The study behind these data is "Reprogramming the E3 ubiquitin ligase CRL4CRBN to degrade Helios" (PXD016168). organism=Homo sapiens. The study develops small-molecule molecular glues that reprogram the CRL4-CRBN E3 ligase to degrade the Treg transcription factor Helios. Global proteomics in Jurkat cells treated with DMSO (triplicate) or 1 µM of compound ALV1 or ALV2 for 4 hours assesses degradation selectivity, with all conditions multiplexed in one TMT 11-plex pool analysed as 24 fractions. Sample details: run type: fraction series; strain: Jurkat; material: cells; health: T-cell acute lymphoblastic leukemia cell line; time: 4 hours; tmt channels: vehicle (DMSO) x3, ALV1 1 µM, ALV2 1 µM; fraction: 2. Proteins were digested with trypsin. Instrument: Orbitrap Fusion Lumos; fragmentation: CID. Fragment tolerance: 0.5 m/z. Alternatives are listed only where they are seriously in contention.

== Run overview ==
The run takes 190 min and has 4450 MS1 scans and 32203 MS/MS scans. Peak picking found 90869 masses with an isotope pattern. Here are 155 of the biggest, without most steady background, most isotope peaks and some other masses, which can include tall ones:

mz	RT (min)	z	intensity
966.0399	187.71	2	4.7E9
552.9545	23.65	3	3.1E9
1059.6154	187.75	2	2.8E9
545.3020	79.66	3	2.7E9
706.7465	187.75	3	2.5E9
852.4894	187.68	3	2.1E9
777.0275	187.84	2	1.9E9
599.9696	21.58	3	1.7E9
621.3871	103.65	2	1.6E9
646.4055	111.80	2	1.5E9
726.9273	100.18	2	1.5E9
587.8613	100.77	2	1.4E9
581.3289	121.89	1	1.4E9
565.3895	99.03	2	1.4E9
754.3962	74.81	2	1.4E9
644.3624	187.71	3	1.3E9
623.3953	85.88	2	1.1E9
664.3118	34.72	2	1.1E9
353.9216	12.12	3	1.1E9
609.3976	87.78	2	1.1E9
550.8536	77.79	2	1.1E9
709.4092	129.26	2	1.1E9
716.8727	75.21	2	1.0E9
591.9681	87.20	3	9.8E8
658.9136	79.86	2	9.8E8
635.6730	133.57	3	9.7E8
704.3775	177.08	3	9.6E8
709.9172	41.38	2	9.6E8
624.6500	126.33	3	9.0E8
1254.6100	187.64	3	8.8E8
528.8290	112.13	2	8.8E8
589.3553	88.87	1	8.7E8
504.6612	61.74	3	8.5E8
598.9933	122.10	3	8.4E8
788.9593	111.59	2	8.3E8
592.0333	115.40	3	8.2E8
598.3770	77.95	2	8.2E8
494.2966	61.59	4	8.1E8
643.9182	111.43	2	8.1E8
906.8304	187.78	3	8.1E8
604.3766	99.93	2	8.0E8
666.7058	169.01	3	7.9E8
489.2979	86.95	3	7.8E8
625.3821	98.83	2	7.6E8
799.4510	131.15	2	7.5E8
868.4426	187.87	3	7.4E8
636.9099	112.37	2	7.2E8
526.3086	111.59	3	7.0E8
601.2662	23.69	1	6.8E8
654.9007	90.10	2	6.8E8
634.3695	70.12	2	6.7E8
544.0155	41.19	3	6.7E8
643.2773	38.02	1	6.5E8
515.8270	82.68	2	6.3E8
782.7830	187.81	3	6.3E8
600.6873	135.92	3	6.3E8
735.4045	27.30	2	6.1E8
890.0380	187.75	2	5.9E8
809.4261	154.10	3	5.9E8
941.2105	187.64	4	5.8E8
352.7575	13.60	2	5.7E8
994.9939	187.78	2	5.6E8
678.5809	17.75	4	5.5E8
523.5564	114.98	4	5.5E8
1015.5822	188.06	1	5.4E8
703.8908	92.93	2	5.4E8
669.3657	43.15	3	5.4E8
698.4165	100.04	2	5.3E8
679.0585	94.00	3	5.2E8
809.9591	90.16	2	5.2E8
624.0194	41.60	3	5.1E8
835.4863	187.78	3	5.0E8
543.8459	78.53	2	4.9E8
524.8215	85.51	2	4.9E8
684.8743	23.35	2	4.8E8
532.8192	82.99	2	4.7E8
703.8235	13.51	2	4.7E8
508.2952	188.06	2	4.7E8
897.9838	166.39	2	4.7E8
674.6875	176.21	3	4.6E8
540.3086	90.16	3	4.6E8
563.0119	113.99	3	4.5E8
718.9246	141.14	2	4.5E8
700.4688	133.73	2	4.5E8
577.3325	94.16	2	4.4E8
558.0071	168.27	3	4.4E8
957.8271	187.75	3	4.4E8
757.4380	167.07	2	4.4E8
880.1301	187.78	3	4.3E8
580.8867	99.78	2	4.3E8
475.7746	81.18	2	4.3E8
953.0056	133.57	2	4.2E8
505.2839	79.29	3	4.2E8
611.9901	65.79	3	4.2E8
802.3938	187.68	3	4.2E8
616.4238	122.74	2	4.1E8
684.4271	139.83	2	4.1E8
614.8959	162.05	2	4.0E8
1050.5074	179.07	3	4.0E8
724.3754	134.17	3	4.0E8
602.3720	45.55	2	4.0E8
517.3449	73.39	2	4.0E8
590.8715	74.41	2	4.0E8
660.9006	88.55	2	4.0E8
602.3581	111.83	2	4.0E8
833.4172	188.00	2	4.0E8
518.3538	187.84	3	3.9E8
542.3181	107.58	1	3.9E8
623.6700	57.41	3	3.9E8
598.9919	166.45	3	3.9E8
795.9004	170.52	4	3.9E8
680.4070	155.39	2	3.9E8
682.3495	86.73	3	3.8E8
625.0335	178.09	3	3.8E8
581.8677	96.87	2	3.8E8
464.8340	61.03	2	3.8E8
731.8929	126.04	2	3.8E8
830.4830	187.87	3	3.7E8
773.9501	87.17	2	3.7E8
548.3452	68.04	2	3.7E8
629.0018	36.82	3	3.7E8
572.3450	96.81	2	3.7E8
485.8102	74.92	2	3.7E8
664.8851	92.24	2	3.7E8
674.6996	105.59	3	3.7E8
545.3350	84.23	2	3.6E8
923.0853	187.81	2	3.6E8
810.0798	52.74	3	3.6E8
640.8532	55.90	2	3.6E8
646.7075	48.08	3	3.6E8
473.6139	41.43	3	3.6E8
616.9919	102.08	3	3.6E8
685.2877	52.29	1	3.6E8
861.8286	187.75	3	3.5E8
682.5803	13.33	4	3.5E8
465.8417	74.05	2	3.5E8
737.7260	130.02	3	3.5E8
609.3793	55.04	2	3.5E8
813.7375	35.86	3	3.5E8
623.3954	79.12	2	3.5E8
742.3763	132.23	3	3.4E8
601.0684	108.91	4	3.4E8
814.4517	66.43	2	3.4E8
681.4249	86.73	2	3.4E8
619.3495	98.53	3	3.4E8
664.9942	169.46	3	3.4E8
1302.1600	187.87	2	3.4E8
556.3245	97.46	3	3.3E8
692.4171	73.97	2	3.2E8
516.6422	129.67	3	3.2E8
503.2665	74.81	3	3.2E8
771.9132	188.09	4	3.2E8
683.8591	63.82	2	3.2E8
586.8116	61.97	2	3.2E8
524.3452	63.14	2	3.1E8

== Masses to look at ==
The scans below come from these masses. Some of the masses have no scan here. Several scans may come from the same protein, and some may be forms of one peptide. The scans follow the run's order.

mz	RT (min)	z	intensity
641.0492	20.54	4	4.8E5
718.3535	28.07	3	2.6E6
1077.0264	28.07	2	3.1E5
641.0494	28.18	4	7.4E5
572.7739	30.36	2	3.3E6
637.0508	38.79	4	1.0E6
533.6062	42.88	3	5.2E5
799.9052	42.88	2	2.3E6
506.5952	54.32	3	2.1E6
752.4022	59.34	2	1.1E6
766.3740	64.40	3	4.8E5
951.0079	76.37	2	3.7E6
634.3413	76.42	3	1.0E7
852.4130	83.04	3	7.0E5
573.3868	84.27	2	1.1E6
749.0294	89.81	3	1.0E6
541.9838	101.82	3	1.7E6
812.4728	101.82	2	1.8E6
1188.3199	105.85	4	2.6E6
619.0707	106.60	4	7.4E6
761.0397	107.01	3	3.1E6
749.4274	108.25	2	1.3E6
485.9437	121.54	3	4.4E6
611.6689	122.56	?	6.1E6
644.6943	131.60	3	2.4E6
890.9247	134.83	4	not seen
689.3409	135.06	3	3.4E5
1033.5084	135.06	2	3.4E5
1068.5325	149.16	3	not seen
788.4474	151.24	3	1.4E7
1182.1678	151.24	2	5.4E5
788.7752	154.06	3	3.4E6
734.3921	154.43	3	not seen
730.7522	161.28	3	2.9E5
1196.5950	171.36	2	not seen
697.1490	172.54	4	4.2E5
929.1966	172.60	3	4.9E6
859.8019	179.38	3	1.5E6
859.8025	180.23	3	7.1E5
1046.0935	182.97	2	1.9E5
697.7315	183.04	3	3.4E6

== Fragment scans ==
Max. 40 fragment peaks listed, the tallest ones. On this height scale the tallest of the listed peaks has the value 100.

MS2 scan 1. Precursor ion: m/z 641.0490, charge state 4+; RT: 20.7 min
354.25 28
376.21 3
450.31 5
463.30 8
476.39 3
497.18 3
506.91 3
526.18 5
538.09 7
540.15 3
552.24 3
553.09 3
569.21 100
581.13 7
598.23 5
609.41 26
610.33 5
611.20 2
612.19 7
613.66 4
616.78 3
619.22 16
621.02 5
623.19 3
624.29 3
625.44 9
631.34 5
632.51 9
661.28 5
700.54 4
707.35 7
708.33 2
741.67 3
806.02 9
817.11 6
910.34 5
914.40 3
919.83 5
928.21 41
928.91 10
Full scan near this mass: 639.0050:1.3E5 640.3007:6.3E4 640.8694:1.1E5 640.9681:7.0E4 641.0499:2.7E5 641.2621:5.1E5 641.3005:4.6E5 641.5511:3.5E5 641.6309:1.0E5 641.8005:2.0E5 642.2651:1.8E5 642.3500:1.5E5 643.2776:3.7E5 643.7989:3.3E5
Putative peptide: (tmt)-SHENC(cam)NQNMHEPFPM(ox)SK(tmt)
Estimated probability: 0.99
Protein: Serine/threonine-protein kinase 3 (STK3, Q13188)
Peaks accounted for: y1 +K(tmt) 376.21 | y2 +S 463.30 | y4 +PM(ox) 707.35 | y4^2 354.25 | y8^2 609.41 | y12^3 569.21 | b11^2 806.02 | b13^2 +PF 928.21 | b13^3 619.22 | y4+i 708.33

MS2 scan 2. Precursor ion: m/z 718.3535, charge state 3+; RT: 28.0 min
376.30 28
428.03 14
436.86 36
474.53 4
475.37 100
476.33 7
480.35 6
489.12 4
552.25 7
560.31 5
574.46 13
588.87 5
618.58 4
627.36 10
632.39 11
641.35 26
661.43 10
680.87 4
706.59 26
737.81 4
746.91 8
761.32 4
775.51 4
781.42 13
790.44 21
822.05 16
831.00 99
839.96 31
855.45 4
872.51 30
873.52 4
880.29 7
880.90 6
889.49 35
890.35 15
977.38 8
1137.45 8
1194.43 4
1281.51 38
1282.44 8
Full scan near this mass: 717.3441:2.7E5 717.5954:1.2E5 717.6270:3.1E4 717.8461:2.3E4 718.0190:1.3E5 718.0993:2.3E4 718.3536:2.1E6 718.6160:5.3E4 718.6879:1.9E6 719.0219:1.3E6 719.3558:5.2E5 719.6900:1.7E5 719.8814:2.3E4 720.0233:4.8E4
Putative peptide: (tmt)-TGDEEESC(cam)GSPNSVVK(tmt)
Estimated probability: 0.99
Protein: Coiled-coil domain-containing protein R3HCC1L (R3HCC1L, Q7Z5L2)
Peaks accounted for: y1 +K(tmt) 376.30 | y2 +V 475.37 | y3 +V 574.46 | y4 +S 661.43 | y5 +N 775.51 | y6 +P 872.51 | y6^2 436.86 | y7^2 +S 480.35 | b7 977.38 | b8 +C(cam) 1137.45 | b9 +G 1194.43 | b10 +S 1281.51 | b10^2 641.35 | b12^2 +PN 746.91 | b13^2 +S 790.44 | b14^2 +V 839.96 | b15^2 +V 889.49 | y6-NH3 855.45 | b8-H2O^2 560.31 | b11-H2O^2 680.87 | b12-H2O^2 737.81 | b13-H2O^2 781.42 | b14-H2O^2 831.00 | b15-H2O^2 880.29 | y2+i 476.33 | y6+i 873.52 | b10+i 1282.44

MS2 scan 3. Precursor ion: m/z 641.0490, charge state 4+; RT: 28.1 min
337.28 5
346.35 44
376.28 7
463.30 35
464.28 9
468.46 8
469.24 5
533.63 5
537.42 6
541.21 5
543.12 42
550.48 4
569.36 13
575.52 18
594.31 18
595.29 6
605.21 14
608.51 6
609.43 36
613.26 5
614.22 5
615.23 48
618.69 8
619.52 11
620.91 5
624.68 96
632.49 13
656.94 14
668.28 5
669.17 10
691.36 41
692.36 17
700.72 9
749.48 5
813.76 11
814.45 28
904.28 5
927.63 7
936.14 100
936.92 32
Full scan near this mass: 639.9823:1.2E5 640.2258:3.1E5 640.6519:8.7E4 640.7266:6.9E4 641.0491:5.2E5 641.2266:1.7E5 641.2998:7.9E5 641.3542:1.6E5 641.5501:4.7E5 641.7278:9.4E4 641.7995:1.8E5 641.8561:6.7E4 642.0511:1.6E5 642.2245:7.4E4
Putative peptide: (tmt)-SHENC(cam)NQNM(ox)HEPFPMSK(tmt)
Estimated probability: 0.99
Protein: Serine/threonine-protein kinase 3 (STK3, Q13188)
Peaks accounted for: y1 +K(tmt) 376.28 | y2 +S 463.30 | y3 +M 594.31 | y4 +P 691.36 | y4^2 346.35 | y6^2 +PF 468.46 | b7^2 550.48 | b10^2 +NM(ox)H 749.48 | b11^2 +E 813.76 | b11^3 543.12 | b12^3 +P 575.52 | b13^2 +F 936.14 | b13^3 624.68 | b14^3 +P 656.94 | y2+i 464.28 | y3+i 595.29 | y4+i 692.36

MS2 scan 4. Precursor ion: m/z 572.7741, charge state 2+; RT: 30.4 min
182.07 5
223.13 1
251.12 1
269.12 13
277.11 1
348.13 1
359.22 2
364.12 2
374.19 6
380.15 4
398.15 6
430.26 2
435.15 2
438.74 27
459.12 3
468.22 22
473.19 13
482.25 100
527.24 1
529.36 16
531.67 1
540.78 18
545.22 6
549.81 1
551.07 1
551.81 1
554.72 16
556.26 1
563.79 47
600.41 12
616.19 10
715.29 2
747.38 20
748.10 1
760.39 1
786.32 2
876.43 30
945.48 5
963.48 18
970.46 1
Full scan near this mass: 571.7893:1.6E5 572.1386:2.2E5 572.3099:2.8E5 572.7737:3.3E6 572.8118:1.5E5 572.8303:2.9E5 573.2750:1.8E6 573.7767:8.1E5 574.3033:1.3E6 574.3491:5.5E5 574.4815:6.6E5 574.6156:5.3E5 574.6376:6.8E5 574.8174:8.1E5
Putative peptide: (tmt)-EAVAM(ox)ESY
Estimated probability: 0.99
Protein: T-complex protein 1 subunit beta (CCT2, P78371)
Peaks accounted for: y1 +Y 182.07 | y2 +S 269.12 | y3 +E 398.15 | y4 +M(ox) 545.22 | y5 +A 616.19 | b1 +(tmt)-E 359.22 | b2 +A 430.26 | b3 +V 529.36 | b4 +A 600.41 | b5 +M(ox) 747.38 | b6 +E 876.43 | b7 +S 963.48 | y3-H2O 380.15 | b7-H2O 945.48 | parent-H2O^2 563.79

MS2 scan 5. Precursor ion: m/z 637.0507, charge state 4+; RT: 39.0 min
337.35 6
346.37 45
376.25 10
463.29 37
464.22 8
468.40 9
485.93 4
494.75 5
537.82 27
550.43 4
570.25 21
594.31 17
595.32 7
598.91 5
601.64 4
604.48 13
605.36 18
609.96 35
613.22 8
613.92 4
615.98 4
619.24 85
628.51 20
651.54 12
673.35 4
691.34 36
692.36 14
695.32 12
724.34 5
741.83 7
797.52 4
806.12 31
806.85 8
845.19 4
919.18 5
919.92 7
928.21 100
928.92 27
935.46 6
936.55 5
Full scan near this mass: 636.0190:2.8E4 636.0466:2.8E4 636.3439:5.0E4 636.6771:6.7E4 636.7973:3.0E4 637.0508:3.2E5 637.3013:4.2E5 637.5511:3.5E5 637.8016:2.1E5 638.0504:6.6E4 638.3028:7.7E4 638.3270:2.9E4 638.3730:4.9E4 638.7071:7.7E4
Relative to scan 1, this peptide measures about 15.99 Da lighter. Recurring here: scan 1's b11^2, b13^2, b13^3, y1 and y2. Moved by the same mass, divided by the ion's charge: that scan's y4 to 691.34, y4^2 to 346.37.
Putative peptide: (tmt)-SHENC(cam)NQNMHEPFPMSK(tmt)
Estimated probability: 0.99
Protein: Serine/threonine-protein kinase 3 (STK3, Q13188)
Peaks accounted for: y1 +K(tmt) 376.25 | y2 +S 463.29 | y3 +M 594.31 | y4 +P 691.34 | y4^2 346.37 | y6 +PF 935.46 | y6^2 468.40 | b7^2 550.43 | b11^2 806.12 | b11^3 537.82 | b12^3 +P 570.25 | b13^2 +F 928.21 | b13^3 619.24 | b14^3 +P 651.54 | b15^3 +M 695.32 | y2+i 464.22 | y3+i 595.32 | y4+i 692.36

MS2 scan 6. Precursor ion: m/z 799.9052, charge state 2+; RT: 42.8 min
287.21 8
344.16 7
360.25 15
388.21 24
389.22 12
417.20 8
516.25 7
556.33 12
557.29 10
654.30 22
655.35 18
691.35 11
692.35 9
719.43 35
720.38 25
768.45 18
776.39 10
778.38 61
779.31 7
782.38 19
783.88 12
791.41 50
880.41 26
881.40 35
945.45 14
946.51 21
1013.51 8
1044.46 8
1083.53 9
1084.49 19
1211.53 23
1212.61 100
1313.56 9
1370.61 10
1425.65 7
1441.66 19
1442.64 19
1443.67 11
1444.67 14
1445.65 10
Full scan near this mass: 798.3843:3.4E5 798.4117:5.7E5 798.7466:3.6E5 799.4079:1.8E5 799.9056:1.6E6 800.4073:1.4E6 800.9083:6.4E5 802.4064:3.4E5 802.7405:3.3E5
Putative peptide: (tmt)-GTPAYPESTFGSR
Estimated probability: 0.99
Protein: DBIRD complex subunit ZNF326 (ZNF326, Q5BKZ1)
Peaks accounted for: y6 654.30 | y8 +PE 880.41 | y11 +PAY 1211.53 | b1 +(tmt)-G 287.21 | b2 +T 388.21 | b4 +PA 556.33 | b5 +Y 719.43 | b7 +PE 945.45 | a2 360.25 | a5 691.35

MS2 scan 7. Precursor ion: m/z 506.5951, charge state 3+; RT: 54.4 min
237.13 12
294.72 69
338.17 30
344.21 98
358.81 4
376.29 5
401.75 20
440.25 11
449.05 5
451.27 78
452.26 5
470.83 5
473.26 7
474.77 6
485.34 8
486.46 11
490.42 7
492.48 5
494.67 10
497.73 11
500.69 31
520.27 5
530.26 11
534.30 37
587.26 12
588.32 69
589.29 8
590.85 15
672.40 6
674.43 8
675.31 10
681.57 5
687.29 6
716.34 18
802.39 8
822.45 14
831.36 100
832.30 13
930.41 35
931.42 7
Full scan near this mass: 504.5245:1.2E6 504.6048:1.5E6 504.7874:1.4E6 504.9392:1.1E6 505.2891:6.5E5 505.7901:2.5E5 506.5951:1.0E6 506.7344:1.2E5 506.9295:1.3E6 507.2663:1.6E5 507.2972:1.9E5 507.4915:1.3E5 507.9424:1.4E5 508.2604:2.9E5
Putative peptide: (tmt)-GWGGEDVHLYR
Estimated probability: 0.99
Protein: Chondroitin sulfate N-acetylgalactosaminyltransferase 2 (CSGALNACT2, Q8N6G5) (or a close relative)
Peaks accounted for: y2 +YR 338.17 | y3 +L 451.27 | y4 +H 588.32 | y4^2 294.72 | y5 +V 687.29 | y5^2 344.21 | y6 +D 802.39 | y6^2 401.75 | y8^2 +GE 494.67 | b2 +(tmt)-GW 473.26 | b2^2 237.13 | b3 +G 530.26 | b4 +G 587.26 | b5 +E 716.34 | b5^2 358.81 | b6 +D 831.36 | b7 +V 930.41 | b8^2 +H 534.30 | b9^2 +L 590.85 | b10^2 +Y 672.40 | parent-H2O^3 500.69 | y3+i 452.26 | y4+i 589.29 | b6+i 832.30

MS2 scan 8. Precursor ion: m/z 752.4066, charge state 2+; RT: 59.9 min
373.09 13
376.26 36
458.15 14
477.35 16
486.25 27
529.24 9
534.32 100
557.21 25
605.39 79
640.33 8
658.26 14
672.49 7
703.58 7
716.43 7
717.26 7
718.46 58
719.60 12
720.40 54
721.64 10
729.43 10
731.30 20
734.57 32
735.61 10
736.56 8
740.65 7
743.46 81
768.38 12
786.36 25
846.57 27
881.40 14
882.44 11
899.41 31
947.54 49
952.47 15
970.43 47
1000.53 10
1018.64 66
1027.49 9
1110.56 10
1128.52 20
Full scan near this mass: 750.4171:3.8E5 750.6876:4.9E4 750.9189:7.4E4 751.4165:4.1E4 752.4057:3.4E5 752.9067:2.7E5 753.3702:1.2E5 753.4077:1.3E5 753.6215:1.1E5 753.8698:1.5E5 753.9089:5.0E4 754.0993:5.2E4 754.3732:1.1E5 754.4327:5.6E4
Putative peptide: C(cam)PDIATQLAGTK(tmt)
Estimated probability: 0.99
Protein: Glutathione synthetase (GSS, P48637)
Peaks accounted for: y1 +K(tmt) 376.26 | y2 +T 477.35 | y3 +G 534.32 | y4 +A 605.39 | y5 +L 718.46 | y6 +Q 846.57 | y7 +T 947.54 | y8 +A 1018.64 | y11^2 +PDI 672.49 | b3 +C(cam)PD 373.09 | b4 +I 486.25 | b5 +A 557.21 | b6 +T 658.26 | b7 +Q 786.36 | b8 +L 899.41 | b9 +A 970.43 | b10 +G 1027.49 | b11 +T 1128.52 | y8-H2O 1000.53 | b6-H2O 640.33 | b7-H2O 768.38 | b8-H2O 881.40 | b9-H2O 952.47 | b11-H2O 1110.56 | a4 458.15 | a5 529.24 | parent-H2O^2 743.46 | y5+i 719.60

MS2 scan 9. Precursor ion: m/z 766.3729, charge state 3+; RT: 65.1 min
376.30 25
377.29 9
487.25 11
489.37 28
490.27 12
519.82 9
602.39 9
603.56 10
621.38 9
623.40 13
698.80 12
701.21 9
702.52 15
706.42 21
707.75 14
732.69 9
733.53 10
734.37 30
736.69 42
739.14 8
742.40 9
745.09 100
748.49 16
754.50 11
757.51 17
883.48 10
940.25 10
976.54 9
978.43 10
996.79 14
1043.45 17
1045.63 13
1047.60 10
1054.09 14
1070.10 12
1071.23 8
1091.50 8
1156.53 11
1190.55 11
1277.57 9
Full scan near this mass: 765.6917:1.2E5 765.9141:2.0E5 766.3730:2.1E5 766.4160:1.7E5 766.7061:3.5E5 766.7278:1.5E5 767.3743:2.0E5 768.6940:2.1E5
Putative peptide: (tmt)-EC(cam)EDSQLVSHLM(ox)SC(cam)K(tmt)
Estimated probability: 0.99
Protein: Probable ATP-dependent RNA helicase DDX60 (DDX60, Q8IY21) (or a close relative)
Peaks accounted for: y1 +K(tmt) 376.30 | y3 +SC(cam) 623.40 | y5 +LM(ox) 883.48 | b6 978.43 | b7 +L 1091.50 | b8 +V 1190.55 | b9 +S 1277.57 | b10^2 +H 707.75 | b10-H2O^2 698.80 | y1+i 377.29

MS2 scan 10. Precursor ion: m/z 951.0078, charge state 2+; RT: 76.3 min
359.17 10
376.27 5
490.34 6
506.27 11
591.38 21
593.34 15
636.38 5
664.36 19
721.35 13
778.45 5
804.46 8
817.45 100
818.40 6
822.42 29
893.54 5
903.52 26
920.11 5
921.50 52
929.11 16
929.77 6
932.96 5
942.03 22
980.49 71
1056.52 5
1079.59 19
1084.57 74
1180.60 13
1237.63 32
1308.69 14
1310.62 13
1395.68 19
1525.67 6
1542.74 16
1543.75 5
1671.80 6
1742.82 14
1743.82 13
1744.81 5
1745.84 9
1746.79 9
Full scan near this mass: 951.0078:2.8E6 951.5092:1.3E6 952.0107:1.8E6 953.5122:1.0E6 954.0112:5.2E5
Putative peptide: (tmt)-EFSAGTVYPETNK(tmt)
Estimated probability: 0.99
Protein: NEDD4-binding protein 1 (N4BP1, O75113)
Peaks accounted for: y1 +K(tmt) 376.27 | y2 +N 490.34 | y3 +T 591.38 | y5 +PE 817.45 | y6 +Y 980.49 | y7 +V 1079.59 | y8 +T 1180.60 | y9 +G 1237.63 | y10 +A 1308.69 | y11 +S 1395.68 | y12 +F 1542.74 | b1 +(tmt)-E 359.17 | b2 +F 506.27 | b3 +S 593.34 | b4 +A 664.36 | b5 +G 721.35 | b6 +T 822.42 | b7 +V 921.50 | b8 +Y 1084.57 | b10 +PE 1310.62 | b6-H2O 804.46 | b7-H2O 903.52 | a4 636.38 | a7 893.54 | a8 1056.52 | parent-H2O^2 942.03 | y5+i 818.40 | y12+i 1543.75

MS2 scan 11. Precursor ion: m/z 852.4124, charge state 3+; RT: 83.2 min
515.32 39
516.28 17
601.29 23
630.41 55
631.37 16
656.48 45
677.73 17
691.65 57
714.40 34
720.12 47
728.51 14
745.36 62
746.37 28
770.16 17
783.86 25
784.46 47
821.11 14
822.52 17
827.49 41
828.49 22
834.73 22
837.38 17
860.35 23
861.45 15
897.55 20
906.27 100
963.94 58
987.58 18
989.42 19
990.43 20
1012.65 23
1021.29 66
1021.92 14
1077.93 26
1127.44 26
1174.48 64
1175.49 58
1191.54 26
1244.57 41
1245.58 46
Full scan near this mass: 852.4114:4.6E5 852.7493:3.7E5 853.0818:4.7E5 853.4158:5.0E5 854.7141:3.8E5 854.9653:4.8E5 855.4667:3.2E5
Putative peptide: (tmt)-EIELLC(cam)QEHGQEN(deam)DDLVQR
Estimated probability: 0.98
Protein: Microtubule-associated protein RP/EB family member 2 (MAPRE2, Q15555)
Peaks accounted for: y4 515.32 | y5 +D 630.41 | y6 +D 745.36 | y7 +N(deam) 860.35 | y8 +E 989.42 | y10 +GQ 1174.48 | y11^2 +H 656.48 | b3 +(tmt)-EIE 601.29 | b4 +L 714.40 | b5 +L 827.49 | b6 +C(cam) 987.58 | b8 +QE 1244.57 | b9^2 +H 691.65 | b10^2 +G 720.12 | b11^2 +Q 783.86 | b13^2 +EN(deam) 906.27 | b15^2 +DD 1021.29 | b16^2 +L 1077.93 | b17^2 +V 1127.44 | b18^2 +Q 1191.54 | y4+i 516.28 | y5+i 631.37 | y6+i 746.37 | b5+i 828.49 | y7+i 861.45 | y10+i 1175.49

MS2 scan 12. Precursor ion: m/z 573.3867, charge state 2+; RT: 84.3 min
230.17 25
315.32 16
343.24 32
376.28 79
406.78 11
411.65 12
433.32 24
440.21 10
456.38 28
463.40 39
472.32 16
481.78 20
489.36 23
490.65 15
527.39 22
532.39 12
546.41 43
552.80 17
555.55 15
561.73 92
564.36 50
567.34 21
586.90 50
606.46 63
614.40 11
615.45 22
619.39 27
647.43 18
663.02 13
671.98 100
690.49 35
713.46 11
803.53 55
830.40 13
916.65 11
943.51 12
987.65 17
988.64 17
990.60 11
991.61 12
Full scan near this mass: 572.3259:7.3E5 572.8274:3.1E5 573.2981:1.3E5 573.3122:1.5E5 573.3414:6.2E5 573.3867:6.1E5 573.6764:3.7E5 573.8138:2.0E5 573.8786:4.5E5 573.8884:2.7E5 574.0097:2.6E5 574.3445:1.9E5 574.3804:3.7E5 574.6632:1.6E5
Putative peptide: (tmt)-ILASVGK(tmt)
Estimated probability: 0.80
Runners-up: (tmt)-LLASVGK(tmt) (confidence 0.15)
Leucine and isoleucine cannot be told apart here.
Protein: Integrator complex subunit 6-like (INTS6L, Q5JSJ4) (or a close relative)
Peaks accounted for (first sequence): y1 +K(tmt) 376.28 | y2 +G 433.32 | y3 +V 532.39 | y4 +S 619.39 | y5 +A 690.49 | y6 +L 803.53 | b1 +(tmt)-I 343.24 | b2 +L 456.38 | b3 +A 527.39 | b4 +S 614.40 | b5 +V 713.46 | a1 315.32 | parent-H2O^2 564.36

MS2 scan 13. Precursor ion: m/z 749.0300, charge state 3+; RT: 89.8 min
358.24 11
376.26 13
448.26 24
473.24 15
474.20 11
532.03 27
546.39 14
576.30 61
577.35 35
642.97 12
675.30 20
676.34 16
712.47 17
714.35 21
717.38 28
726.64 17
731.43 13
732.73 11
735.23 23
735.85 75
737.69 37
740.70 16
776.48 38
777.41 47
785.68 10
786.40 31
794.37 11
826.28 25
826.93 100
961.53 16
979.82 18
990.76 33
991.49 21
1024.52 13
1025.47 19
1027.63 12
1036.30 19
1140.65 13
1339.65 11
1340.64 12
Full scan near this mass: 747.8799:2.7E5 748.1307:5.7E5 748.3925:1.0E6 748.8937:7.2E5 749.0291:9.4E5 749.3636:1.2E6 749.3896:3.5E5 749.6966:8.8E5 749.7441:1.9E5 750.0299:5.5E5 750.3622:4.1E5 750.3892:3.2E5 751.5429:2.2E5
Putative peptide: (tmt)-TNLGNTC(cam)YMNATVQC(cam)IR
Estimated probability: 0.90
Protein: Ubiquitin carboxyl-terminal hydrolase 14 (USP14, P54578)
Peaks accounted for: y3 +C(cam)IR 448.26 | y4 +Q 576.30 | y5 +V 675.30 | y6 +T 776.48 | y8 +NA 961.53 | b9^2 642.97 | b11^2 +NA 735.23 | b15^2 979.82 | b16^2 +I 1036.30 | b5-NH3 712.47 | b11-H2O^2 726.64

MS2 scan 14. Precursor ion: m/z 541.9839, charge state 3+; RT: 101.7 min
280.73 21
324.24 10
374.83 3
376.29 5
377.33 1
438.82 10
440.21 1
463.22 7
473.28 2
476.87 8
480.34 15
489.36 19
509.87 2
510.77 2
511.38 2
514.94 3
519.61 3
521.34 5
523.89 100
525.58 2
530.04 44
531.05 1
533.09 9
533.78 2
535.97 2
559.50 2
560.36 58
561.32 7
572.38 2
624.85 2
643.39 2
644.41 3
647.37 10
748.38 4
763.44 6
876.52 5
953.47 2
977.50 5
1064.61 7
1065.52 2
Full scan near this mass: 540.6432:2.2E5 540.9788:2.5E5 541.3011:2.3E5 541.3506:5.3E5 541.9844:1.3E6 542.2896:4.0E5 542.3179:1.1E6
Putative peptide: (tmt)-VAFSEITSPSK(tmt)
Estimated probability: 0.99
Protein: Origin recognition complex subunit 1 (ORC1, Q13415)
Peaks accounted for: y1 +K(tmt) 376.29 | y2 +S 463.22 | y3 +P 560.36 | y3^2 280.73 | y4 +S 647.37 | y4^2 324.24 | y5 +T 748.38 | y5^2 374.83 | b5 763.44 | b6 +I 876.52 | b6^2 438.82 | b7 +T 977.50 | b7^2 489.36 | b8 +S 1064.61 | b8^2 533.09 | b10^2 +PS 624.85 | b7-H2O^2 480.34 | b8-H2O^2 523.89 | parent-H2O^3 535.97 | y1+i 377.33 | y3+i 561.32 | b8+i 1065.52

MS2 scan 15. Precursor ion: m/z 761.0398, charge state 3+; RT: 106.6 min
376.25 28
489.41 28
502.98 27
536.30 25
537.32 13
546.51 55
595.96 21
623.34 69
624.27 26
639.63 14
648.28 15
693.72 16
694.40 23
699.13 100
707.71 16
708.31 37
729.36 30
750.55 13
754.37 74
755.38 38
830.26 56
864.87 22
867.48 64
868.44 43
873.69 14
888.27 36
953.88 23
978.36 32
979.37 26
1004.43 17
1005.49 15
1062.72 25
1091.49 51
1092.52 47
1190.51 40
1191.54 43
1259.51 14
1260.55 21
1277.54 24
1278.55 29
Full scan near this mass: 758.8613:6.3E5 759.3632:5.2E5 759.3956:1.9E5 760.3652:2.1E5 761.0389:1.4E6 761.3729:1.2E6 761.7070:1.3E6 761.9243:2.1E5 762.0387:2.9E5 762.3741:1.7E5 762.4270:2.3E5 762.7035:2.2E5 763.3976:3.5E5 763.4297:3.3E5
Against scan 9, this peptide measures about 16.00 Da lighter. The peaks in common include that scan's b6, b9, y1 and y3. Shifted by that mass: scan 9's y5 to 867.48.
Putative peptide: (tmt)-EC(cam)EDSQLVSHLMSC(cam)K(tmt)
Estimated probability: 0.99
Protein: Probable ATP-dependent RNA helicase DDX60 (DDX60, Q8IY21) (or a close relative)
Peaks accounted for: y1 +K(tmt) 376.25 | y2 +C(cam) 536.30 | y3 +S 623.34 | y4 +M 754.37 | y5 +L 867.48 | y6 +H 1004.43 | y6^2 502.98 | b3 +(tmt)-EC(cam)E 648.28 | b6 +DSQ 978.36 | b9 +LVS 1277.54 | b9^2 639.63 | b10^2 +H 708.31 | b12^2 +LM 830.26 | b14^2 +SC(cam) 953.88 | b9-H2O 1259.51 | b9-NH3 1260.55 | y7^2 or b7^2 546.51 | y8^2 or b8^2 595.96 | b13-NH3^2 or b13-H2O^2 864.87 | b13^2 or y13-NH3^2 873.69 | y7 or b7 1091.49 | b8 or y8 1190.51 | y3+i 624.27 | y4+i 755.38 | y5+i 868.44

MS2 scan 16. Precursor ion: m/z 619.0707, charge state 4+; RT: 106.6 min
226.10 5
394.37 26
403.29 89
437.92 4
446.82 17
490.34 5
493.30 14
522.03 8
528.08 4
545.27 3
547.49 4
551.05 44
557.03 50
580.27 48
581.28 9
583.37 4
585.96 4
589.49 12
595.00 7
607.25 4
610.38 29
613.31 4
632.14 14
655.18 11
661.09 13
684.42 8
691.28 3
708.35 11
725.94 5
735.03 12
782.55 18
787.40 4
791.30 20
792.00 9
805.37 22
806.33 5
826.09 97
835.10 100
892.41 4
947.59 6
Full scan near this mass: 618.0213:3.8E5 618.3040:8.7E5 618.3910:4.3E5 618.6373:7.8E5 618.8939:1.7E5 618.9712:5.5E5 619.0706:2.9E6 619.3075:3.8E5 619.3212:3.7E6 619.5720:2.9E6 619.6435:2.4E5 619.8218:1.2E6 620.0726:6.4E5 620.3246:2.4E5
Putative peptide: (tmt)-LC(cam)NYLSHHLTISPQSGNFR
Estimated probability: 0.90
Protein: Polyadenylate-binding protein-interacting protein 1 (PAIP1, Q9H074)
Peaks accounted for: y4 493.30 | y5 +S 580.27 | y6 +Q 708.35 | y7 +P 805.37 | y7^2 403.29 | y8 +S 892.41 | y8^2 446.82 | y11^2 +LTI 610.38 | b9^2 684.42 | b10^2 +T 735.03 | b12^2 +IS 835.10 | b12^3 557.03 | b14^2 +PQ 947.59 | b14^3 632.14 | b15^3 +S 661.09 | y6-NH3 691.28 | y7-H2O 787.40 | b10-H2O^2 725.94 | b12-H2O^2 826.09 | b13^3 or a3 589.49 | b11-H2O^2 or y14-NH3^2 782.55 | b11^2 or y14^2 791.30 | y5+i 581.28 | y7+i 806.33

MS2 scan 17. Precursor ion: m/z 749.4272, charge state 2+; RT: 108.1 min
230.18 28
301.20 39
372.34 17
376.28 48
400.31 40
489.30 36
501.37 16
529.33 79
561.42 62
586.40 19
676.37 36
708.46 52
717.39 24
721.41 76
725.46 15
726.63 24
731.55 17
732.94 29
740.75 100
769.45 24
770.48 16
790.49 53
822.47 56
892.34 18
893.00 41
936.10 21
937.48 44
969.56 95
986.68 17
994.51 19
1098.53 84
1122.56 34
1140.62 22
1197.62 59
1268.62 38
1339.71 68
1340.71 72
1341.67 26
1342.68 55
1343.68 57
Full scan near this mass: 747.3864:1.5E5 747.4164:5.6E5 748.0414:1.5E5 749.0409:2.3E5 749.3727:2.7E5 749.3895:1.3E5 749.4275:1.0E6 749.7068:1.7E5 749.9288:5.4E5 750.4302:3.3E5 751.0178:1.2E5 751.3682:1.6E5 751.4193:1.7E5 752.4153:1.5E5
Putative peptide: unknown

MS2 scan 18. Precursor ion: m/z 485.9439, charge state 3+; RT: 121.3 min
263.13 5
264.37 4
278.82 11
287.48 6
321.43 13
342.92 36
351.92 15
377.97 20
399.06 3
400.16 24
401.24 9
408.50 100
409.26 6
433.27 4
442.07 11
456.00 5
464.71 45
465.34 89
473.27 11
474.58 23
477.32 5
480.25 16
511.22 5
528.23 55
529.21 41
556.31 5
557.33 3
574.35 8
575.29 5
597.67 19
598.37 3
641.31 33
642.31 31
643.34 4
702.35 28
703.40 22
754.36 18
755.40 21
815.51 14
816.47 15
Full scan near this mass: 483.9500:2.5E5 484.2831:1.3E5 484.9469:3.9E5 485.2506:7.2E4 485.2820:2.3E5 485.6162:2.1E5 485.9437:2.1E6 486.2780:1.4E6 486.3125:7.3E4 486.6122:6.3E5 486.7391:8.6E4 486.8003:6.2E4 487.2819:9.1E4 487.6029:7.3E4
Putative peptide: (tmt)-ATATQLLQHPF
Estimated probability: 0.99
Protein: Serine/threonine-protein kinase 3 (STK3, Q13188) (or a close relative)
Peaks accounted for: y2 +PF 263.13 | y3 +H 400.16 | y4 +Q 528.23 | y5 +L 641.31 | y5^2 321.43 | y6 +L 754.36 | y6^2 377.97 | y7^2 +Q 442.07 | b3 +(tmt)-ATA 473.27 | b4 +T 574.35 | b5 +Q 702.35 | b5^2 351.92 | b6 +L 815.51 | b6^2 408.50 | b7^2 +L 464.71 | b9^2 +QH 597.67 | y4-NH3 511.22 | b4-H2O 556.31 | b5-H2O^2 342.92 | parent-H2O^3 480.25 | y3+i 401.24

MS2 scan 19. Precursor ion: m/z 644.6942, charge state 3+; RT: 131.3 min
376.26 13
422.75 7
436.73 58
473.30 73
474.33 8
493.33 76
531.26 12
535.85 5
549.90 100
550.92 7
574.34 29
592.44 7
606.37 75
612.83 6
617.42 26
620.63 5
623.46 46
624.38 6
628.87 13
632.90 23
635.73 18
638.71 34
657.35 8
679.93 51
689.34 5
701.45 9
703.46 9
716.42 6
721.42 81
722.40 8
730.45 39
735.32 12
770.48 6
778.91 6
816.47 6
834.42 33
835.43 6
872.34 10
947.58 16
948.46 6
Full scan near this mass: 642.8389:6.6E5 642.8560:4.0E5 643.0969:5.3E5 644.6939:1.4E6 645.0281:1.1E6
Putative peptide: (tmt)-ADDGFHLLLM(ox)TPK(tmt)
Estimated probability: 0.99
Protein: Nucleolar protein 6 (NOL6, Q9H6R4)
Peaks accounted for: y1 +K(tmt) 376.26 | y2 +P 473.30 | y3 +T 574.34 | y4 +M(ox) 721.42 | y5 +L 834.42 | y6 +L 947.58 | y10^2 701.45 | b3 +(tmt)-ADD 531.26 | b5 +GF 735.32 | b6 +H 872.34 | b6^2 436.73 | b7^2 +L 493.33 | b8^2 +L 549.90 | b9^2 +L 606.37 | b10^2 +M(ox) 679.93 | b11^2 +T 730.45 | b12^2 +P 778.91 | y4-H2O 703.46 | parent-H2O^3 638.71 | y4+i 722.40 | y5+i 835.43 | y6+i 948.46

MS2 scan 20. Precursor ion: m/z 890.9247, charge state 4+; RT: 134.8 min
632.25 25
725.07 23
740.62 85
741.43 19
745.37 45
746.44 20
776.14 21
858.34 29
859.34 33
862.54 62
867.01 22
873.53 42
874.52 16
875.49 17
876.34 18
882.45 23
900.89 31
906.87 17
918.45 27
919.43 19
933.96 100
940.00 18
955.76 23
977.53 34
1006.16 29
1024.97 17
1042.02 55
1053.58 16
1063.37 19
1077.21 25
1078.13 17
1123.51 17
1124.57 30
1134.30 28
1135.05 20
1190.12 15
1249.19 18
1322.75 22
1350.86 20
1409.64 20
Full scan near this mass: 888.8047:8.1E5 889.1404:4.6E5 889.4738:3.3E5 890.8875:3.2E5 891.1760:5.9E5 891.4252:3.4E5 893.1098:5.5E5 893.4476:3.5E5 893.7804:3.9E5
Putative peptide: (tmt)-DSQQTEFTQNAATGLNIS(ph)RDETVLQEEAR
Estimated probability: 0.55
Runners-up: (tmt)-DSQQTEFTQNAATGLNISRDET(ph)VLQEEAR (confidence 0.25)
The site of the modification is ambiguous.
Protein: NEDD4-binding protein 1 (N4BP1, O75113), if the peptide is right
Peaks accounted for (first sequence): y5 632.25 | y6 +L 745.37 | y16^2 955.76 | y17^2 +T 1006.16 | y19^2 +AA 1077.21 | y20^2 +N 1134.30 | b6 918.45 | b11^2 740.62 | b17^2 1024.97 | y6+i 746.44 | b6+i 919.43

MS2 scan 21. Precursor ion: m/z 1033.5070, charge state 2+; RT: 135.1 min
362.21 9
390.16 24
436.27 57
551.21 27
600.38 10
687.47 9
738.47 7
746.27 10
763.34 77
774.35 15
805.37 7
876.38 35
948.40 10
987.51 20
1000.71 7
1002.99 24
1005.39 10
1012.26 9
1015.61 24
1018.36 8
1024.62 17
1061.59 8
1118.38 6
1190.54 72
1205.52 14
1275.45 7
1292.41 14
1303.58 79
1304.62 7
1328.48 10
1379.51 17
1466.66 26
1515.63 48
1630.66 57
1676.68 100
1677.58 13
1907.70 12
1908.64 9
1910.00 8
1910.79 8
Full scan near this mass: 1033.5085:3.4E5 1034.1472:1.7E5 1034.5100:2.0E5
Putative peptide: (tmt)-C(cam)PLSSSSLEIPDDFGGR
Estimated probability: 0.99
Protein: Tetratricopeptide repeat protein 14 (TTC14, Q96N46)
Peaks accounted for: y4 436.27 | y5 +D 551.21 | y7 +PD 763.34 | y8 +I 876.38 | y9 +E 1005.39 | y10 +L 1118.38 | y11 +S 1205.52 | y12 +S 1292.41 | y13 +S 1379.51 | y14 +S 1466.66 | y16 +PL 1676.68 | b1 +(tmt)-C(cam) 390.16 | b3 +PL 600.38 | b4 +S 687.47 | b5 +S 774.35 | b7 +SS 948.40 | b8 +L 1061.59 | b9 +E 1190.54 | b10 +I 1303.58 | b12 +PD 1515.63 | b13 +D 1630.66 | y12-NH3 1275.45 | a1 362.21 | y7-NH3 or a5 746.27 | parent-H2O^2 1024.62 | b10+i 1304.62 | y16+i 1677.58

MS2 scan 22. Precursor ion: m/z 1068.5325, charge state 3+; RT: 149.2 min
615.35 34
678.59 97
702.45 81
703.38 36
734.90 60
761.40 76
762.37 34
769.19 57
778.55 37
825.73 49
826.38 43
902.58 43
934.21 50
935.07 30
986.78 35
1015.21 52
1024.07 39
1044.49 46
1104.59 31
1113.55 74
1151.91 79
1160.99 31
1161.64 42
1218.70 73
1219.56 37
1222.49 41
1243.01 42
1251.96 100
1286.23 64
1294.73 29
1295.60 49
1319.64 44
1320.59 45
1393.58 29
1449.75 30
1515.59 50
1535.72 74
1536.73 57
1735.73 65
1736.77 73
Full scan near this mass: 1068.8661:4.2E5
Putative peptide: (tmt)-DTDSIPATMGHISLSESTNDTVSPVMIR
Estimated probability: 0.99
Protein: Coiled-coil domain-containing protein R3HCC1L (R3HCC1L, Q7Z5L2)
Peaks accounted for: y5 615.35 | y6 +S 702.45 | y8 +TV 902.58 | y12 1319.64 | y14 +SE 1535.72 | y23^2 1222.49 | b5 761.40 | b9 1161.64 | b10 +G 1218.70 | b11^2 +H 678.59 | b12^2 +I 734.90 | b13^2 +S 778.55 | b17^2 986.78 | b20^2 +TND 1151.91 | b22^2 +TV 1251.96 | b23^2 +S 1295.60 | b25^2 +PV 1393.58 | b27^2 +MI 1515.59 | b26-H2O^2 1449.75 | y6+i 703.38 | b5+i 762.37 | b10+i 1219.56 | y12+i 1320.59 | y14+i 1536.73

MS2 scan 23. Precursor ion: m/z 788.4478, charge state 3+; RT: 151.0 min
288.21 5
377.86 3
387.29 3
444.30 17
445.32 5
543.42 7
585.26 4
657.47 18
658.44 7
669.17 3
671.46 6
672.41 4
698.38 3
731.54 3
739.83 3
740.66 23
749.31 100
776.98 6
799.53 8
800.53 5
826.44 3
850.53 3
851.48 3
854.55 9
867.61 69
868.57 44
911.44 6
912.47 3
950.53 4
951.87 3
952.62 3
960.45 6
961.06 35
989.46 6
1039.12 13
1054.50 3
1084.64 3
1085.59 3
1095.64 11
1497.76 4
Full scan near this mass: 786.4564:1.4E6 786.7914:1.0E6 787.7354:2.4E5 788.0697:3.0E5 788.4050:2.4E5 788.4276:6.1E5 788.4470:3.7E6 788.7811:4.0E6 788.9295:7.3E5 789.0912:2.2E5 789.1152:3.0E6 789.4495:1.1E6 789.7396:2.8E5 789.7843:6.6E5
Putative peptide: (tmt)-QLSVPIPGGSNGDIQQVGVIR
Estimated probability: 0.99
Protein: E3 ubiquitin-protein ligase TRIM33 (TRIM33, Q9UPN9)
Peaks accounted for: y2 +IR 288.21 | y3 +V 387.29 | y4 +G 444.30 | y5 +V 543.42 | y6 +Q 671.46 | y7 +Q 799.53 | y10 +GDI 1084.64 | y15^2 749.31 | b4 657.47 | b6 +PI 867.61 | b12^2 669.17 | y15-NH3^2 740.66 | b6-NH3 850.53 | y4+i 445.32 | b4+i 658.44 | y7+i 800.53 | b6+i 868.57

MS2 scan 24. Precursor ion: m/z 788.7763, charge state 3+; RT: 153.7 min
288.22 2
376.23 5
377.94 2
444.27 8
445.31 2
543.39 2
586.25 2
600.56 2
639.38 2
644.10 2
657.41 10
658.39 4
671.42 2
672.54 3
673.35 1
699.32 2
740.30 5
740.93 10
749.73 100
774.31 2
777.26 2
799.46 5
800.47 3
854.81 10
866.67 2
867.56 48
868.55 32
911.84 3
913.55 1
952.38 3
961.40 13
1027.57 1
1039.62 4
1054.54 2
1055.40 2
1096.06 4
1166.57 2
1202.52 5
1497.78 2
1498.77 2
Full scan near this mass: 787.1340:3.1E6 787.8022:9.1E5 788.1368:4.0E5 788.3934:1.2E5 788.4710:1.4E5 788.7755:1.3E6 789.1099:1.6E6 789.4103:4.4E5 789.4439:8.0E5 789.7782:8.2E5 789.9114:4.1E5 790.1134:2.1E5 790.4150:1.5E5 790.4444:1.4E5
Against scan 23, this peptide measures about 0.99 Da heavier. The peaks in common include scan 23's b4, b6, y2, y4, y5, y6, y7 and y15^2.
Putative peptide: (tmt)-QLSVPIPGGSN(deam)GDIQQVGVIR
Estimated probability: 0.85
Runners-up: (tmt)-QLSVPIPGGSNGDIQ(deam)QVGVIR (confidence 0.10)
The site of the modification is ambiguous.
Protein: E3 ubiquitin-protein ligase TRIM33 (TRIM33, Q9UPN9)
Peaks accounted for (first sequence): y2 +IR 288.22 | y4 +GV 444.27 | y5 +V 543.39 | y6 +Q 671.42 | y7 +Q 799.46 | y9 +DI 1027.57 | y12^2 +SN(deam)G 644.10 | y13^2 +G 672.54 | y15 +PG 1497.78 | y15^2 749.73 | y17^2 +PI 854.81 | b4 657.41 | b6 +PI 867.56 | b17^2 961.40 | b20^2 +GVI 1096.06 | y15-H2O^2 740.30 | y4+i 445.31 | b4+i 658.39 | y7+i 800.47 | b6+i 868.55 | y15+i 1498.77

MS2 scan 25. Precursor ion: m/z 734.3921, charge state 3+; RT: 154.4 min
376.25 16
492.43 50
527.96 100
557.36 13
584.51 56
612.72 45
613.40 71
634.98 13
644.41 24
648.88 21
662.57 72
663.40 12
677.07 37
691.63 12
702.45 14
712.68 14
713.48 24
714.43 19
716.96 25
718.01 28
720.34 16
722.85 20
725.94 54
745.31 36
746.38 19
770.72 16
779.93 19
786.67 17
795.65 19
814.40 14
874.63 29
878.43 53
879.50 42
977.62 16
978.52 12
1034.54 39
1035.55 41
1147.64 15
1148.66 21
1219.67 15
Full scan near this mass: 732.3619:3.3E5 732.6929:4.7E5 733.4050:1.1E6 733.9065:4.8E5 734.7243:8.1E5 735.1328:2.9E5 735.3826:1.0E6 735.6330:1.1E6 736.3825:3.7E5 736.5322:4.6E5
Putative peptide: (tmt)-WVDDTHALGVFSSPITAR
Estimated probability: 0.99
Protein: Coiled-coil domain-containing protein R3HCC1L (R3HCC1L, Q7Z5L2)
Peaks accounted for: y5 557.36 | y6 +S 644.41 | y8 +FS 878.43 | y9 +V 977.62 | y10 +G 1034.54 | y11 +L 1147.64 | y15^2 786.67 | b4 745.31 | b6^2 +TH 492.43 | b7^2 +A 527.96 | b8^2 +L 584.51 | b9^2 +G 612.72 | b10^2 +V 662.57 | b4+i 746.38

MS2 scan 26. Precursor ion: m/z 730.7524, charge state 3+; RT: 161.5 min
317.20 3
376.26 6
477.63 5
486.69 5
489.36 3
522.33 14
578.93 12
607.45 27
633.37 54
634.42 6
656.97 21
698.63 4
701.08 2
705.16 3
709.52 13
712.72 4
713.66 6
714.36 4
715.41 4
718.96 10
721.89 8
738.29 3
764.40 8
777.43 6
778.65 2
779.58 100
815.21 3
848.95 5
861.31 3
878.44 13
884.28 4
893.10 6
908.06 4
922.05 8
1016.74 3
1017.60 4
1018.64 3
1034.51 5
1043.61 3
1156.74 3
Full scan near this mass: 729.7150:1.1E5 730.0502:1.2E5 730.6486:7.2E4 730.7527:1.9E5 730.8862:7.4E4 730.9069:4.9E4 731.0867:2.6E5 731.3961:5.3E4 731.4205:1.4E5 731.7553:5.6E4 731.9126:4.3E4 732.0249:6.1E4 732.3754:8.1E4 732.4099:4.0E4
Putative peptide: (tmt)-VVTATGTLALGVNMPC(cam)K(tmt)
Estimated probability: 0.99
Protein: Probable ATP-dependent RNA helicase DDX60 (DDX60, Q8IY21)
Peaks accounted for: y1 +K(tmt) 376.26 | y3 +PC(cam) 633.37 | y3^2 317.20 | y4 +M 764.40 | y5 +N 878.44 | y6^2 +V 489.36 | y7 +G 1034.51 | b9 1043.61 | b9^2 522.33 | b10 +L 1156.74 | b10^2 578.93 | b11^2 +G 607.45 | b12^2 +V 656.97 | b14^2 +NM 779.58 | b16^2 +PC(cam) 908.06 | y7-NH3 1017.60 | y3+i 634.42 | y7-NH3+i 1018.64

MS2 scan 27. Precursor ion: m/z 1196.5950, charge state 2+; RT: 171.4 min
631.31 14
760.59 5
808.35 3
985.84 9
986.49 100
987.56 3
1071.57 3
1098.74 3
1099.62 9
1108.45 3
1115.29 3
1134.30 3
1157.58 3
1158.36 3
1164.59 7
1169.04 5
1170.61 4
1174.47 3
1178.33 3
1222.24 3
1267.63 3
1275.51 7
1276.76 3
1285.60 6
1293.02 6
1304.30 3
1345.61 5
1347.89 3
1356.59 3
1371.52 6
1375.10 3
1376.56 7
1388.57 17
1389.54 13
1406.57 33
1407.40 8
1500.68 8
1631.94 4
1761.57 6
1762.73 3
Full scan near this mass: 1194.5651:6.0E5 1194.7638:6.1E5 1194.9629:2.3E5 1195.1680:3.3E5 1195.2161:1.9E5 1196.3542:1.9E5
Putative peptide: NGMTLLMMGSADALPEEPSAK(tmt)
Estimated probability: 0.99
Protein: Ubiquitin carboxyl-terminal hydrolase 14 (USP14, P54578)
Peaks accounted for: y4 631.31 | y7 +PEE 986.49 | y8 +L 1099.62 | y9 +A 1170.61 | y10 +D 1285.60 | y11 +A 1356.59 | y13 +GS 1500.68 | b14 1406.57 | y10-H2O 1267.63 | y17-H2O^2 985.84 | b13-H2O 1275.51 | b14-H2O 1388.57 | y7+i 987.56 | b14+i 1407.40

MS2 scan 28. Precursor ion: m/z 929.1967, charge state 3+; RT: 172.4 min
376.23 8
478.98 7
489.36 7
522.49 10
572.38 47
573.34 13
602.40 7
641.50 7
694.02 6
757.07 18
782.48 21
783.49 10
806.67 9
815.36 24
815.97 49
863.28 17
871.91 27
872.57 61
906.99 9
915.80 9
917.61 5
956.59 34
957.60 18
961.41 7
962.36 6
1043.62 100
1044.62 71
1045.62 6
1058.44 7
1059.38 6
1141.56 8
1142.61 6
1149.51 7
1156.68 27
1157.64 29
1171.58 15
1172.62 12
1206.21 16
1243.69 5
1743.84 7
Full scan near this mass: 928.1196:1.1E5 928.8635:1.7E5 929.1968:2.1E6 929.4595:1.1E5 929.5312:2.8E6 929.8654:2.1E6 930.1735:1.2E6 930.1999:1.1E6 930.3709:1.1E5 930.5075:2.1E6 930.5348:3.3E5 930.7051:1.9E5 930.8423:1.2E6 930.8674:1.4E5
Putative peptide: (tmt)-QTLPISGSQTGSSGVISPQELLK(tmt)
Estimated probability: 0.90
Protein: mRNA-decapping enzyme 1B (DCP1B, Q8IZD4)
Peaks accounted for: y1 +K(tmt) 376.23 | y2 +L 489.36 | y3 +L 602.40 | y6 +PQE 956.59 | y6^2 478.98 | y7 +S 1043.62 | y7^2 522.49 | y8 +I 1156.68 | b3 +(tmt)-QTL 572.38 | b5 +PI 782.48 | b9 1141.56 | b12^2 +TGS 694.02 | b15^2 +SGV 815.36 | b16^2 +I 871.91 | b17^2 +S 915.80 | b21^2 1149.51 | b14-H2O^2 757.07 | b15-H2O^2 806.67 | b3+i 573.34 | b5+i 783.49 | y6+i 957.60 | y7+i 1044.62 | b9+i 1142.61

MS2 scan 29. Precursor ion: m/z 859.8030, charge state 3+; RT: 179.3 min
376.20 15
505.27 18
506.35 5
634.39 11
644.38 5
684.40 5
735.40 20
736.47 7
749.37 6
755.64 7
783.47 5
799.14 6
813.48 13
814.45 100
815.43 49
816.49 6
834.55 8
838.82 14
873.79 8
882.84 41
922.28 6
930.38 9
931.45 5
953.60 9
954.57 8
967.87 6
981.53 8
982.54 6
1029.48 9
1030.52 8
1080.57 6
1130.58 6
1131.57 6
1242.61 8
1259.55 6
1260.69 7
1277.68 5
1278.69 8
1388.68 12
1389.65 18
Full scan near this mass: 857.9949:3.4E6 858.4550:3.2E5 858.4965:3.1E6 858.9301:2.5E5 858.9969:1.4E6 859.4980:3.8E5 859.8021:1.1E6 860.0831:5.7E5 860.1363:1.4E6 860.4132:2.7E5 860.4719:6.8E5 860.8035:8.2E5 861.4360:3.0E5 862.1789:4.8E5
Putative peptide: (tmt)-GEEVAVPPGLVGYVM(ox)VTEEK(tmt)
Estimated probability: 0.99
Protein: Ribonuclease H2 subunit C (RNASEH2C, Q8TDP1)
Peaks accounted for: y1 +K(tmt) 376.20 | y2 +E 505.27 | y3 +E 634.39 | y4 +T 735.40 | y5 +V 834.55 | y6 +M(ox) 981.53 | y7 +V 1080.57 | y14^2 882.84 | b4 644.38 | b6 +AV 814.45 | b11 1277.68 | b13^2 +GY 749.37 | b14^2 +V 799.14 | b16^2 +M(ox)V 922.28 | y2+i 506.35 | y4+i 736.47 | b6+i 815.43 | y6+i 982.54

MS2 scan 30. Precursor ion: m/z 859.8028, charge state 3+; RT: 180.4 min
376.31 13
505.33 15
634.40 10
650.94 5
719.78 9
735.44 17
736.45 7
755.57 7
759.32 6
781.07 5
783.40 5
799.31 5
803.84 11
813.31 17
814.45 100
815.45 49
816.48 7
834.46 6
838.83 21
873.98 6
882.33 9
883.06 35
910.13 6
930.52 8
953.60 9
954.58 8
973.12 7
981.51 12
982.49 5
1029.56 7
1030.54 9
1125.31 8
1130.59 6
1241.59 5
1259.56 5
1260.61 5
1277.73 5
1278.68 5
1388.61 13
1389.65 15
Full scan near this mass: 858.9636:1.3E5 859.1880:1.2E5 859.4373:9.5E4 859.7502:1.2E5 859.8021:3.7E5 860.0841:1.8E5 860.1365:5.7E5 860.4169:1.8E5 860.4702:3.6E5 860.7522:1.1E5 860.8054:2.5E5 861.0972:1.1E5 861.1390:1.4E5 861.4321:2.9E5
The same precursor as scan 29. Recurring here: scan 29's b6, b11, y1, y2, y3, y4, y5 and y6.
Putative peptide: (tmt)-GEEVAVPPGLVGYVM(ox)VTEEK(tmt)
Estimated probability: 0.90
Protein: Ribonuclease H2 subunit C (RNASEH2C, Q8TDP1)
Peaks accounted for: y1 +K(tmt) 376.31 | y2 +E 505.33 | y3 +E 634.40 | y4 +T 735.44 | y5 +V 834.46 | y6 +M(ox) 981.51 | y9^2 +GYV 650.94 | y14^2 882.33 | b6 814.45 | b11 1277.73 | y4+i 736.45 | b6+i 815.45 | y6+i 982.49 | b11+i 1278.68

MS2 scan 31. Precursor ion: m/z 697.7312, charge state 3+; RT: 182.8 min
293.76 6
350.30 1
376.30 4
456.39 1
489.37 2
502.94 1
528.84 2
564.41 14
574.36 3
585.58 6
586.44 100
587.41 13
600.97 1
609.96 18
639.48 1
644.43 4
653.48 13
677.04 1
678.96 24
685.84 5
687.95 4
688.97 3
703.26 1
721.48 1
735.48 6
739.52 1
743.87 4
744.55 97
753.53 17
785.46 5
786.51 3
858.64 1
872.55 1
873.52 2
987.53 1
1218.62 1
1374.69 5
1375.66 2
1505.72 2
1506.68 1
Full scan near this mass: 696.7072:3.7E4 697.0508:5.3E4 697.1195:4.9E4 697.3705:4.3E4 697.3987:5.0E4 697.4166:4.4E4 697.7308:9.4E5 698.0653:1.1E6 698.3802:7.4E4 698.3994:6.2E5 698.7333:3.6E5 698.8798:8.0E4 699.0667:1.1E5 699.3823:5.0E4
Putative peptide: (tmt)-LIESLSDC(cam)ASSLPIK(tmt)
Estimated probability: 0.99
Protein: Coiled-coil domain-containing protein R3HCC1L (R3HCC1L, Q7Z5L2)
Peaks accounted for: y1 +K(tmt) 376.30 | y2 +I 489.37 | y3 +P 586.44 | y3^2 293.76 | y6 +SSL 873.52 | b5 785.46 | b6 +S 872.55 | b7 +D 987.53 | b8^2 +C(cam) 574.36 | b9 +A 1218.62 | b9^2 609.96 | b10^2 +S 653.48 | b12 +SL 1505.72 | b12^2 753.53 | b11-H2O 1374.69 | b11-H2O^2 687.95 | b12-H2O^2 744.55 | y3+i 587.41 | b11-H2O+i 1375.66

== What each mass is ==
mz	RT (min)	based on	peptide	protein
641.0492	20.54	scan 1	(tmt)-SHENC(cam)NQNMHEPFPM(ox)SK(tmt)	STK3
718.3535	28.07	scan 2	(tmt)-TGDEEESC(cam)GSPNSVVK(tmt)	R3HCC1L
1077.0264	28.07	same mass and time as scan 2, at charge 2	(tmt)-TGDEEESC(cam)GSPNSVVK(tmt)	R3HCC1L
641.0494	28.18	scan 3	(tmt)-SHENC(cam)NQNM(ox)HEPFPMSK(tmt)	STK3
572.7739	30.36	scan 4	(tmt)-EAVAM(ox)ESY	CCT2
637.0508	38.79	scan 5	(tmt)-SHENC(cam)NQNMHEPFPMSK(tmt)	STK3
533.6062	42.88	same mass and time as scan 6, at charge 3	(tmt)-GTPAYPESTFGSR	ZNF326
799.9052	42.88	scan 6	(tmt)-GTPAYPESTFGSR	ZNF326
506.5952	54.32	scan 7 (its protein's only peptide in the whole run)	(tmt)-GWGGEDVHLYR	CSGALNACT2 (or a close relative) (rests on one peptide)
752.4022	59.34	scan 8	C(cam)PDIATQLAGTK(tmt)	GSS
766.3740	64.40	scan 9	(tmt)-EC(cam)EDSQLVSHLM(ox)SC(cam)K(tmt)	DDX60 (or a close relative)
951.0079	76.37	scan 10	(tmt)-EFSAGTVYPETNK(tmt)	N4BP1
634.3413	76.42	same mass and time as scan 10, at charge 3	(tmt)-EFSAGTVYPETNK(tmt)	N4BP1
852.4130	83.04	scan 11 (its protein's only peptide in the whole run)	(tmt)-EIELLC(cam)QEHGQEN(deam)DDLVQR	MAPRE2 (rests on one peptide)
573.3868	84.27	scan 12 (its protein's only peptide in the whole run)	(tmt)-ILASVGK(tmt) (I or L uncertain)	INTS6L (or a close relative) (rests on one peptide)
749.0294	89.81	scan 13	(tmt)-TNLGNTC(cam)YMNATVQC(cam)IR	USP14
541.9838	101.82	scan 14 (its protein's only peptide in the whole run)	(tmt)-VAFSEITSPSK(tmt)	ORC1 (rests on one peptide)
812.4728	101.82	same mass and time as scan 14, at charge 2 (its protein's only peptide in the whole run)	(tmt)-VAFSEITSPSK(tmt)	ORC1 (rests on one peptide)
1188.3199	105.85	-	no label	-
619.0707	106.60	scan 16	(tmt)-LC(cam)NYLSHHLTISPQSGNFR	PAIP1
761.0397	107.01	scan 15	(tmt)-EC(cam)EDSQLVSHLMSC(cam)K(tmt)	DDX60 (or a close relative)
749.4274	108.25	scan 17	no label	-
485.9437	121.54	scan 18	(tmt)-ATATQLLQHPF	STK3 (or a close relative)
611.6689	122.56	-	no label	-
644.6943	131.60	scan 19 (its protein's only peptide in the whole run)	(tmt)-ADDGFHLLLM(ox)TPK(tmt)	NOL6 (rests on one peptide)
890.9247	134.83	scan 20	(tmt)-DSQQTEFTQNAATGLNIS(ph)RDETVLQEEAR (uncertain)	N4BP1, if the peptide is right
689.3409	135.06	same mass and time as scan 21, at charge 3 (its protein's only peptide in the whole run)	(tmt)-C(cam)PLSSSSLEIPDDFGGR	TTC14 (rests on one peptide)
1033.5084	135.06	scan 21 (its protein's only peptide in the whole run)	(tmt)-C(cam)PLSSSSLEIPDDFGGR	TTC14 (rests on one peptide)
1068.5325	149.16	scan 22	(tmt)-DTDSIPATMGHISLSESTNDTVSPVMIR	R3HCC1L
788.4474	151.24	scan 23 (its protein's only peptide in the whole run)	(tmt)-QLSVPIPGGSNGDIQQVGVIR	TRIM33 (rests on one peptide)
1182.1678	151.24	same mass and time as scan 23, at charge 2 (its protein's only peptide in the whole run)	(tmt)-QLSVPIPGGSNGDIQQVGVIR	TRIM33 (rests on one peptide)
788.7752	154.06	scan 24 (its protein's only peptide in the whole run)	(tmt)-QLSVPIPGGSN(deam)GDIQQVGVIR (site uncertain)	TRIM33 (rests on one peptide)
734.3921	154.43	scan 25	(tmt)-WVDDTHALGVFSSPITAR	R3HCC1L
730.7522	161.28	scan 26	(tmt)-VVTATGTLALGVNMPC(cam)K(tmt)	DDX60
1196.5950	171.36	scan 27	NGMTLLMMGSADALPEEPSAK(tmt)	USP14
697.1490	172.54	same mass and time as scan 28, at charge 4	(tmt)-QTLPISGSQTGSSGVISPQELLK(tmt)	DCP1B
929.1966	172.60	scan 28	(tmt)-QTLPISGSQTGSSGVISPQELLK(tmt)	DCP1B
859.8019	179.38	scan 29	(tmt)-GEEVAVPPGLVGYVM(ox)VTEEK(tmt)	RNASEH2C
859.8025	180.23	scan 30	(tmt)-GEEVAVPPGLVGYVM(ox)VTEEK(tmt)	RNASEH2C
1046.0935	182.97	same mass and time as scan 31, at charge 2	(tmt)-LIESLSDC(cam)ASSLPIK(tmt)	R3HCC1L
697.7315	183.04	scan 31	(tmt)-LIESLSDC(cam)ASSLPIK(tmt)	R3HCC1L

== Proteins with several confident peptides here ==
- Scans 1, 3, 5 and 18: 2 peptides of Serine/threonine-protein kinase 3 (STK3, Q13188). These scans cover residues 267-277 and 406-422 of its 491 residues. 1 of the peptides could also come from a close relative.
- Scans 2, 22, 25 and 31: 4 peptides of Coiled-coil domain-containing protein R3HCC1L (R3HCC1L, Q7Z5L2). These scans cover residues 33-48, 304-331, 462-476 and 676-693 of its 792 residues.
- Scans 9, 15 and 26: 2 peptides of Probable ATP-dependent RNA helicase DDX60 (DDX60, Q8IY21). These scans cover residues 1287-1303 and 1566-1580 of its 1712 residues. 1 of the peptides could also come from a close relative.
- Scans 13 and 27: 2 peptides of Ubiquitin carboxyl-terminal hydrolase 14 (USP14, P54578). These scans cover residues 65-85 and 108-124 of its 494 residues.